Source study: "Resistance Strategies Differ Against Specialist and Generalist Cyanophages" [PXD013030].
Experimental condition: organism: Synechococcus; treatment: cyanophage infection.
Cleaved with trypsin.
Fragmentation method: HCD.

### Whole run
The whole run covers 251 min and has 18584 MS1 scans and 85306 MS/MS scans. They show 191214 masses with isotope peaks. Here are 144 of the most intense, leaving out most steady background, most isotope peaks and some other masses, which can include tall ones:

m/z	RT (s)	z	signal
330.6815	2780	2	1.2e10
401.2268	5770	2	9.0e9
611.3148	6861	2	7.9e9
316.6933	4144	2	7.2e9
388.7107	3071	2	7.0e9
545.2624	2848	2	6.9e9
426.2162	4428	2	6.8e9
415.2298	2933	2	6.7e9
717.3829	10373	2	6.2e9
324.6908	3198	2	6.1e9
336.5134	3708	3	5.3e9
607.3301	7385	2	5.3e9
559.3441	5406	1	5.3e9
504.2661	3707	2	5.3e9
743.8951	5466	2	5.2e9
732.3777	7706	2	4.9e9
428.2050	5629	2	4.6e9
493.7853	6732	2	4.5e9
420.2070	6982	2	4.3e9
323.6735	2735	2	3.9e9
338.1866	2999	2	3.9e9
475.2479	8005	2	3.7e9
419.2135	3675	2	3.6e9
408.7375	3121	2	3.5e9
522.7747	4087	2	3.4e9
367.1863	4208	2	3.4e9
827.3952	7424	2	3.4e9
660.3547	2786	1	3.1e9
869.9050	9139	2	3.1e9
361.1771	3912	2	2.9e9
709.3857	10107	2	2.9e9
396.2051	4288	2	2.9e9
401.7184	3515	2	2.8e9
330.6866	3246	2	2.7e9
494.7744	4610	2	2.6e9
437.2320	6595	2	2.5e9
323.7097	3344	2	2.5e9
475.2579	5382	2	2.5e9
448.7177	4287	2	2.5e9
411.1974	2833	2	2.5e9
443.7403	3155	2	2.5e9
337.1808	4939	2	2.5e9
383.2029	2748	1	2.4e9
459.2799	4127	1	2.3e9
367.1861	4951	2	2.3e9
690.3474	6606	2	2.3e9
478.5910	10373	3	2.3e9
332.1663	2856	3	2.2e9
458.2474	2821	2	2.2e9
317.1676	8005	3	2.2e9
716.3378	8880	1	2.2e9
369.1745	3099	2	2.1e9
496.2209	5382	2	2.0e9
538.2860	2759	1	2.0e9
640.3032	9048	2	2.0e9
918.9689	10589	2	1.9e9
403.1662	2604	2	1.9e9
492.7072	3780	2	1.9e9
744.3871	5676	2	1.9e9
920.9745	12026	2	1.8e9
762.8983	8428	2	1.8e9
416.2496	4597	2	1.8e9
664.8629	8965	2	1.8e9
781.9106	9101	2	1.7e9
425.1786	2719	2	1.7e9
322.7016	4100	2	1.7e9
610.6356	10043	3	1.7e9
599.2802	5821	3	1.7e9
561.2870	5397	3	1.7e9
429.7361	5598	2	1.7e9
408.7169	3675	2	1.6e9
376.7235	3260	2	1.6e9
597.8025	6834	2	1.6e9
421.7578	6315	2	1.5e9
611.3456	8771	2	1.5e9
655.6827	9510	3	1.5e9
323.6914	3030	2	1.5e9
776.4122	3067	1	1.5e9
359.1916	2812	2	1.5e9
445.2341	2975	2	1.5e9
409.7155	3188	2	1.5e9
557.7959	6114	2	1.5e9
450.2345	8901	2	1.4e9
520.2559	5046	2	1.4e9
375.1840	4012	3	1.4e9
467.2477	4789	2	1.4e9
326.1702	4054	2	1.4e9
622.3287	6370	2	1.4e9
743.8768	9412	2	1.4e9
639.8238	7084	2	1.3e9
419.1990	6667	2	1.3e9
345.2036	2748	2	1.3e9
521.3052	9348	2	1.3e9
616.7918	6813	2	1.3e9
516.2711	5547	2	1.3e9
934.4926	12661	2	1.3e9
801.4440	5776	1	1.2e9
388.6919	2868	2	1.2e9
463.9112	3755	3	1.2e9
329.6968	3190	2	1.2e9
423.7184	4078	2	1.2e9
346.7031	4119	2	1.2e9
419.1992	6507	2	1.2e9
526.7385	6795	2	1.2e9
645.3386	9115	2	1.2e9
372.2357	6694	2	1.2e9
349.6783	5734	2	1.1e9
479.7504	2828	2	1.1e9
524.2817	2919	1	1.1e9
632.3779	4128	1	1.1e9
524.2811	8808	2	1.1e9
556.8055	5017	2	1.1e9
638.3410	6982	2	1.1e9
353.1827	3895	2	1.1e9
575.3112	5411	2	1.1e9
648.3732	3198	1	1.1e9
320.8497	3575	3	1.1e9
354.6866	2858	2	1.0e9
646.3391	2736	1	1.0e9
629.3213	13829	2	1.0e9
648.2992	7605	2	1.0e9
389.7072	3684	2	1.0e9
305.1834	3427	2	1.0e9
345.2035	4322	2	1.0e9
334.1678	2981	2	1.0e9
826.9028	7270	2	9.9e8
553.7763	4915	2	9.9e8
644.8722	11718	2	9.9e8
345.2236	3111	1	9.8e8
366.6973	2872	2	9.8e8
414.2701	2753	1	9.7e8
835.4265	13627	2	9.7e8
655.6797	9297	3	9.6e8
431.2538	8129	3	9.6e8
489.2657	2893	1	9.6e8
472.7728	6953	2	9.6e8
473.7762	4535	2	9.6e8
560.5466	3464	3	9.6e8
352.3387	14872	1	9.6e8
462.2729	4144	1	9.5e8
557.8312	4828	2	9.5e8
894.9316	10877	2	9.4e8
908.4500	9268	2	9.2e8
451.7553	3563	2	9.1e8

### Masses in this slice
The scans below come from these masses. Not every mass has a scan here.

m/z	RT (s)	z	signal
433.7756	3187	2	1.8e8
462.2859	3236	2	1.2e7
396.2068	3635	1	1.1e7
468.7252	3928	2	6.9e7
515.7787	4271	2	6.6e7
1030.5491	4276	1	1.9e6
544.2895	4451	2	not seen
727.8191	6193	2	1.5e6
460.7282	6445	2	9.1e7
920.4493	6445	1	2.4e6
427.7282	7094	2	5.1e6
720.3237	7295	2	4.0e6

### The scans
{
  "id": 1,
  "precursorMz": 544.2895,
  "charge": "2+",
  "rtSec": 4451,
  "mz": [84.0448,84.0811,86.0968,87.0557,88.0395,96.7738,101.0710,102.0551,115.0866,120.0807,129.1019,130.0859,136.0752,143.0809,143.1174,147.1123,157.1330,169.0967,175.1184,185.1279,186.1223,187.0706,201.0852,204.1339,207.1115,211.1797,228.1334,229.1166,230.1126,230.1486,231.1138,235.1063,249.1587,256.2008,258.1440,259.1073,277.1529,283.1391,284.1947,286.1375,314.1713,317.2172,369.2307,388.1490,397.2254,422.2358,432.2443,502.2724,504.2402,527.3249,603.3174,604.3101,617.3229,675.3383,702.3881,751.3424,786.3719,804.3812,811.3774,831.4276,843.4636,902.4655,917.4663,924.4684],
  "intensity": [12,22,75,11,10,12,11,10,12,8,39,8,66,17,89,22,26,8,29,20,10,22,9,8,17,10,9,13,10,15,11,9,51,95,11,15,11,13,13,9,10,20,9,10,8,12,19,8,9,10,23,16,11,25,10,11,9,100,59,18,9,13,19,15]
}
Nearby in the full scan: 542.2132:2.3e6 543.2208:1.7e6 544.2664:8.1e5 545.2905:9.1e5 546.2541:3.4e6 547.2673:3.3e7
Suggested sequence: [+57.0215]-LIEATEQAR
Conf.: 70%
Runners-up: something unlisted, probability 30%
Fragment assignments: 175.1184 y1; 675.3383 y6; 804.3812 y7; 917.4663 y8; 284.1947 b2; 786.3719 y7-H2O; 143.1174 a1; 256.2008 a2; 314.1713 int(IEA); 84.0448 immonium E-H2O; 86.0968 immonium L/I; 101.0710 immonium Q; 102.0551 immonium E

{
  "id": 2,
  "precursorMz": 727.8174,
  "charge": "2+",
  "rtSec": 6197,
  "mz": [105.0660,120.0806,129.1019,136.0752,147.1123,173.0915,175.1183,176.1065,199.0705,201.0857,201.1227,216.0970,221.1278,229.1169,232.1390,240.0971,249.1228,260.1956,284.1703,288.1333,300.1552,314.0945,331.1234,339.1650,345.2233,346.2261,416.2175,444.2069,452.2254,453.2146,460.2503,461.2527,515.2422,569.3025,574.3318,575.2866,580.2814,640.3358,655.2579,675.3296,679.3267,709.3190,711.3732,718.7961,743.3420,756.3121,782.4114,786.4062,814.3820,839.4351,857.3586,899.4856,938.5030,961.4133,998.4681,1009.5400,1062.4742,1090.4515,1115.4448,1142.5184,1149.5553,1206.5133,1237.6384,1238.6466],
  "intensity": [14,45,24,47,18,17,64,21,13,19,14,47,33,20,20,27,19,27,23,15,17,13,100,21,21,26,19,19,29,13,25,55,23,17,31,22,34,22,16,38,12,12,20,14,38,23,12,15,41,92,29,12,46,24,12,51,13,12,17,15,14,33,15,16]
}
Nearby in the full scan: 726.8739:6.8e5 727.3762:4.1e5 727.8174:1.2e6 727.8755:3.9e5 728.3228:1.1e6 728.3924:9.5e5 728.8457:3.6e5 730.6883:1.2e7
Suggested sequence: FTGSTM[+15.9949]AYQGYGR
Conf.: 99%
Fragment assignments: 175.1183 y1; 232.1390 y2; 452.2254 y4; 580.2814 y5; 743.3420 y6; 814.3820 y7; 961.4133 y8; 1062.4742 y9; 1206.5133 y11; 249.1228 b2; 998.4681 y9-CH4SO; 1142.5184 y11-CH4SO; 288.1333 b3-H2O; 857.3586 b8-H2O; 221.1278 a2; 120.0806 immonium F; 136.0752 immonium Y

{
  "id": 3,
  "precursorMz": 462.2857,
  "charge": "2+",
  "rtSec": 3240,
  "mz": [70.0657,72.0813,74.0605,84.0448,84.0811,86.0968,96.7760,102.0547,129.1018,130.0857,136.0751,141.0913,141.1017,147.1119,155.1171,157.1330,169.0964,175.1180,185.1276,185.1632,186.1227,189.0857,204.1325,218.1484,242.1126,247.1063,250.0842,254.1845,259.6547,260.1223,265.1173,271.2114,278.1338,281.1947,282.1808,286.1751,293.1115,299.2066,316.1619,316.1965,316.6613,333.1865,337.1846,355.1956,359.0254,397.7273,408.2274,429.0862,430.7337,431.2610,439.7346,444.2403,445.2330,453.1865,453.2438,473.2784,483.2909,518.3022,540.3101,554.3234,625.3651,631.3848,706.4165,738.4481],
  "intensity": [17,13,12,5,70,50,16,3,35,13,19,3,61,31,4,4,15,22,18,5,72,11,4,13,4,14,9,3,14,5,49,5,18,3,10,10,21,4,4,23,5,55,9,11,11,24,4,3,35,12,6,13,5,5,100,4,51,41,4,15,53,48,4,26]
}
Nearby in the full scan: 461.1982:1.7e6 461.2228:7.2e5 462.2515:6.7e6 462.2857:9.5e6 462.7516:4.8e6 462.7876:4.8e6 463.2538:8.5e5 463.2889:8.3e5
Suggested sequence: K[+57.0215]LAAPPAAK
Conf.: 75%
Runners-up: [+57.0215]-KLAAPPAAK, probability 15%
The fragments leave the site open.
Fragment assignments under the best match: 147.1119 y1; 218.1484 y2; 483.2909 y5; 554.3234 y6; 625.3651 y7; 738.4481 y8; 299.2066 b2; 706.4165 b7; 129.1018 y1-H2O; 130.0857 y1-NH3; 281.1947 b2-H2O; 282.1808 b2-NH3; 271.2114 a2; 337.1846 int(AAPP); 70.0657 immonium P; 84.0811 immonium K-NH3; 86.0968 immonium L/I

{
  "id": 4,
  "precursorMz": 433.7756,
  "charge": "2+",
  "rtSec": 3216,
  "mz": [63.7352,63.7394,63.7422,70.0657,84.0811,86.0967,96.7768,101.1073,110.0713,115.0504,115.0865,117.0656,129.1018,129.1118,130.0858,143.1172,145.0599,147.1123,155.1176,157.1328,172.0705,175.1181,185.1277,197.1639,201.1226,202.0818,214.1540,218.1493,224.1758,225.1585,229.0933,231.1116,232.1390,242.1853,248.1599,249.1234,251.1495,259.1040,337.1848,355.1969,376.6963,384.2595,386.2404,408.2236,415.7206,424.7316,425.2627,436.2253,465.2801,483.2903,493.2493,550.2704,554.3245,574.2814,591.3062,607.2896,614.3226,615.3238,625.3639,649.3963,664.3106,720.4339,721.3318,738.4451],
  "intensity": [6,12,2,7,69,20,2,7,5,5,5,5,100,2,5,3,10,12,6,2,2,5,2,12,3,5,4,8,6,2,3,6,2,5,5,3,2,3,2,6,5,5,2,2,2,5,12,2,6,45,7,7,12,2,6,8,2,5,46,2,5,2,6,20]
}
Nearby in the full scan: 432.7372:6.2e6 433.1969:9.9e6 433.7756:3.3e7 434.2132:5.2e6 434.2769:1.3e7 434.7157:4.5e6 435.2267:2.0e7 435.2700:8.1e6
Suggested sequence: KLAAPPAAK
Conf.: 99%
Fragment assignments: 147.1123 y1; 218.1493 y2; 386.2404 y4; 483.2903 y5; 554.3245 y6; 625.3639 y7; 738.4451 y8; 242.1853 b2; 384.2595 b4; 649.3963 b7; 720.4339 b8; 129.1018 y1-H2O; 130.0858 y1-NH3; 201.1226 y2-NH3; 224.1758 b2-H2O; 225.1585 b2-NH3; 101.1073 a1; 425.2627 precursor-NH3^2; 337.1848 int(AAPP); 70.0657 immonium P; 84.0811 immonium K-NH3; 86.0967 immonium L/I

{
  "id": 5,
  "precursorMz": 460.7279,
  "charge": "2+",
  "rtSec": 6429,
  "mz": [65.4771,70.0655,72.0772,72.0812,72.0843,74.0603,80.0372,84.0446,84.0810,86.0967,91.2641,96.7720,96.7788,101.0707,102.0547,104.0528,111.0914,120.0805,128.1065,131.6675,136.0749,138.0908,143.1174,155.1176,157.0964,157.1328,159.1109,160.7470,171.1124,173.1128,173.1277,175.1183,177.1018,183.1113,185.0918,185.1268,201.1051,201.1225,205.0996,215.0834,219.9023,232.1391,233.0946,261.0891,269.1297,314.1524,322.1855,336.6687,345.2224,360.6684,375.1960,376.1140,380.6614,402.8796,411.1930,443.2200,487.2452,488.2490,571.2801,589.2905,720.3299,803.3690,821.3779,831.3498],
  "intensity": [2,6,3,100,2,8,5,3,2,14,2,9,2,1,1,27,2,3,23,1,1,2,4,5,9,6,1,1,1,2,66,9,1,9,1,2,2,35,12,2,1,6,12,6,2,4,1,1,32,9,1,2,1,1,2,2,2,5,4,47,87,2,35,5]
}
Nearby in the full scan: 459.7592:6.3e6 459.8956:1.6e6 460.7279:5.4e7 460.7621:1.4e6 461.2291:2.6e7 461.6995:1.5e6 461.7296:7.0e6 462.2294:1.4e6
Suggested sequence: VTMEDLGR
Conf.: 98%
Fragment assignments: 175.1183 y1; 232.1391 y2; 345.2224 y3; 589.2905 y5; 720.3299 y6; 360.6684 y6^2; 821.3779 y7; 411.1930 y7^2; 201.1225 b2; 443.2200 y4-NH3; 571.2801 y5-H2O; 803.3690 y7-H2O; 183.1113 b2-H2O; 314.1524 b3-H2O; 173.1277 a2; 143.1174 int(LG-CO); 171.1124 int(LG); 205.0996 int(TM-CO); 215.0834 int(TM-H2O); 233.0946 int(TM); 261.0891 int(ME); 376.1140 int(MED); 72.0812 immonium V; 74.0603 immonium T; 84.0446 immonium E-H2O; 86.0967 immonium L/I; 102.0547 immonium E; 104.0528 immonium M

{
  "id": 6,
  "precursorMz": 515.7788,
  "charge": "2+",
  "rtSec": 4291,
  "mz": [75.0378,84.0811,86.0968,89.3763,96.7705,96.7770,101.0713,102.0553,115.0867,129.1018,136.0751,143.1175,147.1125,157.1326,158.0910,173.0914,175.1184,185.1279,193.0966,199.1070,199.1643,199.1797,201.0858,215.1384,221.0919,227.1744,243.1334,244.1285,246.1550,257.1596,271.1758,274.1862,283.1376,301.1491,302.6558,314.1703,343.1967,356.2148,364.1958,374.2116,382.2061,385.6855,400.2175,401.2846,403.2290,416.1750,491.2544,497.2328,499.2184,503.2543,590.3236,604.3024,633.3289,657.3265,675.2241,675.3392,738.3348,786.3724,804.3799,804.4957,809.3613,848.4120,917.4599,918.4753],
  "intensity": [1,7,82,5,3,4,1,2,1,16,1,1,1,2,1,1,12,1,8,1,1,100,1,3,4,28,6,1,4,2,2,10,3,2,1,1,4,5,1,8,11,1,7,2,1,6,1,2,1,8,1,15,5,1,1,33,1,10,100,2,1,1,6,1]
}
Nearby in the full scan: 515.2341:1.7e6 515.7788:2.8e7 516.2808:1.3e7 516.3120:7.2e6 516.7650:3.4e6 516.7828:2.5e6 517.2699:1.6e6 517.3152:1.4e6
Suggested sequence: LIEATEQAR
Conf.: 99%
Fragment assignments: 175.1184 y1; 246.1550 y2; 374.2116 y3; 503.2543 y4; 604.3024 y5; 302.6558 y5^2; 675.3392 y6; 804.3799 y7; 917.4599 y8; 227.1744 b2; 356.2148 b3; 158.0910 y1-NH3; 657.3265 y6-H2O; 786.3724 y7-H2O; 199.1797 a2; 173.0914 int(AT); 201.0858 int(EA); 215.1384 int(IE-CO); 243.1334 int(IE); 314.1703 int(IEA); 86.0968 immonium L/I; 101.0713 immonium Q; 102.0553 immonium E

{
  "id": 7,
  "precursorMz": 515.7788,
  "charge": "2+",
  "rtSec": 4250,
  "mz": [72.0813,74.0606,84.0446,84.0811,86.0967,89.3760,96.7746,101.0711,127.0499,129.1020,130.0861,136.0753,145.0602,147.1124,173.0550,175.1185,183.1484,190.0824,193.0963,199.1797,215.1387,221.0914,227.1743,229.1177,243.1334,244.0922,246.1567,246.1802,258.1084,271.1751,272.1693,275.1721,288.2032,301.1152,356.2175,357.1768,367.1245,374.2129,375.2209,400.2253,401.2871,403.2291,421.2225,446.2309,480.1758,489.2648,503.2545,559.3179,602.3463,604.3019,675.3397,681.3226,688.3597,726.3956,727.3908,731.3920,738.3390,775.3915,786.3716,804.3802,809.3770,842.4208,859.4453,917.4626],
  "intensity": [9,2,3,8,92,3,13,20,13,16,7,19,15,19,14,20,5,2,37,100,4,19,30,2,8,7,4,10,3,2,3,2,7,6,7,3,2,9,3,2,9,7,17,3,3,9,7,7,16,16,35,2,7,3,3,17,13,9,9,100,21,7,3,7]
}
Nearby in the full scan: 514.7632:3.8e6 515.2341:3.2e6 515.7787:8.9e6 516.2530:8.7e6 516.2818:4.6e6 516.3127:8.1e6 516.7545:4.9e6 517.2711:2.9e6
The same precursor as scan 6. Recurring here: that scan's y1, y2, y3, y4, y5, y6, y7 and y8.
Suggested sequence: LIEATEQAR
Conf.: 99%
Fragment assignments: 175.1185 y1; 246.1567 y2; 374.2129 y3; 503.2545 y4; 604.3019 y5; 675.3397 y6; 804.3802 y7; 917.4626 y8; 227.1743 b2; 356.2175 b3; 786.3716 y7-H2O; 199.1797 a2; 215.1387 int(IE-CO); 243.1334 int(IE); 258.1084 int(EQ); 74.0606 immonium T; 84.0446 immonium E-H2O; 86.0967 immonium L/I; 101.0711 immonium Q
Likely co-fragmented peptide: GDQELNEVK [z=2] - 147.1124 y1; 173.0550 b2; 246.1802 y2; 301.1152 b3; 375.2209 y3; 489.2648 y4; 602.3463 y5; 731.3920 y6; 859.4453 y7

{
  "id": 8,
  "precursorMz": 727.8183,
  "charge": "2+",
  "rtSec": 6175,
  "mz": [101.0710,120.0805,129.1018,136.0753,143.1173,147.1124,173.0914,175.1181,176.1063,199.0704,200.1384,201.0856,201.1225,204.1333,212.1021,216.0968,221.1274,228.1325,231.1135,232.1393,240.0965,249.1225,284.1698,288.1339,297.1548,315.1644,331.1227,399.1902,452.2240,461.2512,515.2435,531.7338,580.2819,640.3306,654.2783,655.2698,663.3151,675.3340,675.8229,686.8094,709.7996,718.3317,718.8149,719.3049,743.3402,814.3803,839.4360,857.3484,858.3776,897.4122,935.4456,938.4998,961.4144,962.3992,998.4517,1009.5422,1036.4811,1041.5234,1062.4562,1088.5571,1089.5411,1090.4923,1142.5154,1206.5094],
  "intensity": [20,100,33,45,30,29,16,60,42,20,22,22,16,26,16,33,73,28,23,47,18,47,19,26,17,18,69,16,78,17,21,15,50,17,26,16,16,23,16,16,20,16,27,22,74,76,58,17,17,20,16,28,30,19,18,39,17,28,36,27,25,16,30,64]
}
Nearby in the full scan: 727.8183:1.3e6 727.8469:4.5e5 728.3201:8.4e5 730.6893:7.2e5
The same precursor as scan 2 and at about the same time. Shared peaks include that scan's y2, y4, y5, y6, y7, y8, y9 and y11.
Suggested sequence: FTGSTM[+15.9949]AYQGYGR
Conf.: 99%
Fragment assignments: 175.1181 y1; 232.1393 y2; 452.2240 y4; 580.2819 y5; 743.3402 y6; 814.3803 y7; 961.4144 y8; 1062.4562 y9; 531.7338 y9^2; 1206.5094 y11; 654.2783 y12^2; 249.1225 b2; 897.4122 y8-CH4SO; 1142.5154 y11-CH4SO; 231.1135 b2-H2O; 288.1339 b3-H2O; 857.3484 b8-H2O; 221.1274 a2; 718.8149 precursor-H2O^2; 719.3049 precursor-NH3^2; 101.0710 immonium Q; 120.0805 immonium F; 136.0753 immonium Y

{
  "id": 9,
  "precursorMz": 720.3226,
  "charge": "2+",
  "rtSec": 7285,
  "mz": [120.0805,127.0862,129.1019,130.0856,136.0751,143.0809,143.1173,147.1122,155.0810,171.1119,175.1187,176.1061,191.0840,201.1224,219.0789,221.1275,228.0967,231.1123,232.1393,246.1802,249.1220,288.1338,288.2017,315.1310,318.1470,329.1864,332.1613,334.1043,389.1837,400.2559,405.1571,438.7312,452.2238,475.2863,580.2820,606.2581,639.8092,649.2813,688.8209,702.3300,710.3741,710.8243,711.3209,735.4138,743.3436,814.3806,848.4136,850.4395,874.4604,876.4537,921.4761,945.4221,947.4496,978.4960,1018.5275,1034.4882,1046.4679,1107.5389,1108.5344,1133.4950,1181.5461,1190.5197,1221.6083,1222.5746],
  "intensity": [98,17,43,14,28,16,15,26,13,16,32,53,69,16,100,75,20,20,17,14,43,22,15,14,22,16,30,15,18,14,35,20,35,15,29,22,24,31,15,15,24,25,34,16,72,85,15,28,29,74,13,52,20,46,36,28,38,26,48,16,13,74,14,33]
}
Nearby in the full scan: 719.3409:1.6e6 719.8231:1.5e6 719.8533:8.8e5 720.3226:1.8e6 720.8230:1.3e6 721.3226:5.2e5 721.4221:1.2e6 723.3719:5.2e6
Suggested sequence: FTGSTMAYQGYGR via the M+1 peak
Conf.: 99%
Fragment assignments: 175.1187 y1; 232.1393 y2; 452.2238 y4; 580.2820 y5; 743.3436 y6; 814.3806 y7; 945.4221 y8; 1046.4679 y9; 1133.4950 y10; 1190.5197 y11; 249.1220 b2; 231.1123 b2-H2O; 288.1338 b3-H2O; 221.1275 a2; 120.0805 immonium F; 136.0751 immonium Y

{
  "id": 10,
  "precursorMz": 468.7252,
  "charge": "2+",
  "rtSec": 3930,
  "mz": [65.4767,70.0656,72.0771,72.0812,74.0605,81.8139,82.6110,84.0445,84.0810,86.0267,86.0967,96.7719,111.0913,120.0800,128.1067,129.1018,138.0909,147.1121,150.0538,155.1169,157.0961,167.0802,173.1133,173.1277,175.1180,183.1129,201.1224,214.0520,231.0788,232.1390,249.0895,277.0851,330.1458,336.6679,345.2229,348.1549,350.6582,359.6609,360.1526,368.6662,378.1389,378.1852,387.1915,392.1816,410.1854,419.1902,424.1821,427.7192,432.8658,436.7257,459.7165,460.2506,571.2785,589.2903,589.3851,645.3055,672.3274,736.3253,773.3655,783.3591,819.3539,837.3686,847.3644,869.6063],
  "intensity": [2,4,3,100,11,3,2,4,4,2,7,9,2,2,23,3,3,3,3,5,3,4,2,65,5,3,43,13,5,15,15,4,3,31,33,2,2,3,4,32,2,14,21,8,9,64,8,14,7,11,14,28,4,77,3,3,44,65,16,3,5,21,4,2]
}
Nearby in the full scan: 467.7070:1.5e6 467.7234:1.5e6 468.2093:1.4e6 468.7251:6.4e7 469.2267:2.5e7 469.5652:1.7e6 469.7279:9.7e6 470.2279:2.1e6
Relative to scan 5, the neutral mass is about 15.99 Da heavier. Shared peaks include that scan's b2, y1, y2, y3 and y5. Shifted by that mass, divided by the ion's charge: scan 5's y6 to 736.3253, y6^2 to 368.6662, y7 to 837.3686, y7^2 to 419.1902.
Suggested sequence: VTM[+15.9949]EDLGR
Conf.: 99%
Fragment assignments: 175.1180 y1; 232.1390 y2; 345.2229 y3; 460.2506 y4; 589.2903 y5; 736.3253 y6; 368.6662 y6^2; 837.3686 y7; 419.1902 y7^2; 201.1224 b2; 348.1549 b3; 571.2785 y5-H2O; 672.3274 y6-CH4SO; 336.6679 y6-CH4SO^2; 359.6609 y6-H2O^2; 360.1526 y6-NH3^2; 387.1915 y7-CH4SO^2; 410.1854 y7-H2O^2; 183.1129 b2-H2O; 330.1458 b3-H2O; 173.1277 a2; 436.7257 precursor-CH4SO^2; 459.7165 precursor-H2O^2; 231.0788 int(TM[+15.9949]-H2O); 249.0895 int(TM[+15.9949]); 277.0851 int(M[+15.9949]E); 72.0812 immonium V; 74.0605 immonium T; 84.0445 immonium E-H2O; 86.0967 immonium L/I

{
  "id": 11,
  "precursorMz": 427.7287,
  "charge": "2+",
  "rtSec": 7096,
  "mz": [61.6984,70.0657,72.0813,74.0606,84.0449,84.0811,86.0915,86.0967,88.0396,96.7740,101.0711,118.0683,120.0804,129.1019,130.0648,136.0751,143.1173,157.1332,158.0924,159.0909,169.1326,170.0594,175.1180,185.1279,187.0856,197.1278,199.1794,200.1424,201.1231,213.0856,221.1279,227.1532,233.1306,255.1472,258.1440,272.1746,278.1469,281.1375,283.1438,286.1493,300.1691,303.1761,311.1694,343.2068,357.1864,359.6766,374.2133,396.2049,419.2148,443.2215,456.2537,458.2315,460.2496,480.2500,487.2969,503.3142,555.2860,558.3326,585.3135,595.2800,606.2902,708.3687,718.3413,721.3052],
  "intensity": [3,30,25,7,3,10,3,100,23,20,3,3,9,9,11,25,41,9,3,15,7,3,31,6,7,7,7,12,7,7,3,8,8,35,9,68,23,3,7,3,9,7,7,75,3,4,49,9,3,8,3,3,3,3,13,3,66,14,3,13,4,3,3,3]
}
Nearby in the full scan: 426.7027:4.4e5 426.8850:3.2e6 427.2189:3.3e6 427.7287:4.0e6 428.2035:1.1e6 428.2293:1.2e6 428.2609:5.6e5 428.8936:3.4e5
Suggested sequence: WLPDPAR
Conf.: 80%
Runners-up: something unlisted, probability 20%
Fragment assignments: 175.1180 y1; 343.2068 y3; 458.2315 y4; 555.2860 y5; 278.1469 y5^2; 300.1691 b2; 158.0924 y1-NH3; 272.1746 a2; 419.2148 precursor-NH3^2; 213.0856 int(PD); 70.0657 immonium P; 86.0967 immonium L/I; 88.0396 immonium D; 159.0909 immonium W

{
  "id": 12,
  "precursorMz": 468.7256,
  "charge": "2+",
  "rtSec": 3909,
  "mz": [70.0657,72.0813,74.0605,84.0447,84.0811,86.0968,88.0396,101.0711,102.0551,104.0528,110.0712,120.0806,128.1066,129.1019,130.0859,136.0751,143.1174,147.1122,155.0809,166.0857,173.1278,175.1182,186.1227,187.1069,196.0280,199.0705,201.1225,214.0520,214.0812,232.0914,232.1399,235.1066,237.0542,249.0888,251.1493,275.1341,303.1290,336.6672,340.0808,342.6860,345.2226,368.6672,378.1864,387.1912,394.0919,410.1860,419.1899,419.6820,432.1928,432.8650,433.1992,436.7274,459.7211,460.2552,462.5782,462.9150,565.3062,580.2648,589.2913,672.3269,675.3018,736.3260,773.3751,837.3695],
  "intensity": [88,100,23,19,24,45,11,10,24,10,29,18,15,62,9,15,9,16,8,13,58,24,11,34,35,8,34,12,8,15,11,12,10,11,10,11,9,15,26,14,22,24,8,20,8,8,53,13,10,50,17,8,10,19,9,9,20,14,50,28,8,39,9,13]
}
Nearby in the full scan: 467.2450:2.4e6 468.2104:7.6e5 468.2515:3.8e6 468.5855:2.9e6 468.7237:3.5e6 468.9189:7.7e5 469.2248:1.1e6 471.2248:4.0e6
The same precursor as scan 10 and at about the same time. Shared peaks include scan 10's y1, y2, y3, y5, y6, y6^2, y7 and y7^2.
Suggested sequence: VTM[+15.9949]EDLGR
Conf.: 99%
Fragment assignments: 175.1182 y1; 232.1399 y2; 345.2226 y3; 589.2913 y5; 736.3260 y6; 368.6672 y6^2; 837.3695 y7; 419.1899 y7^2; 201.1225 b2; 672.3269 y6-CH4SO; 336.6672 y6-CH4SO^2; 773.3751 y7-CH4SO; 387.1912 y7-CH4SO^2; 410.1860 y7-H2O^2; 173.1278 a2; 436.7274 precursor-CH4SO^2; 459.7211 precursor-H2O^2; 72.0813 immonium V; 74.0605 immonium T; 84.0447 immonium E-H2O; 86.0968 immonium L/I; 88.0396 immonium D; 102.0551 immonium E; 104.0528 immonium M

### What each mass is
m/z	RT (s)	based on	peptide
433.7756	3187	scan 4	KLAAPPAAK
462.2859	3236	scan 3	K[+57.0215]LAAPPAAK (site uncertain)
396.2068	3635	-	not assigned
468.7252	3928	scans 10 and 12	VTM[+15.9949]EDLGR
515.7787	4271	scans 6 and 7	LIEATEQAR
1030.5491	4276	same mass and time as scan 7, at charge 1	LIEATEQAR
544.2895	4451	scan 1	[+57.0215]-LIEATEQAR (uncertain)
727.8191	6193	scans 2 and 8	FTGSTM[+15.9949]AYQGYGR
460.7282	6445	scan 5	VTMEDLGR
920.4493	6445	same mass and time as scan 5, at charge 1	VTMEDLGR
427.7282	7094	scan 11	WLPDPAR (uncertain)
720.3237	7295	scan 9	FTGSTMAYQGYGR via the M+1 peak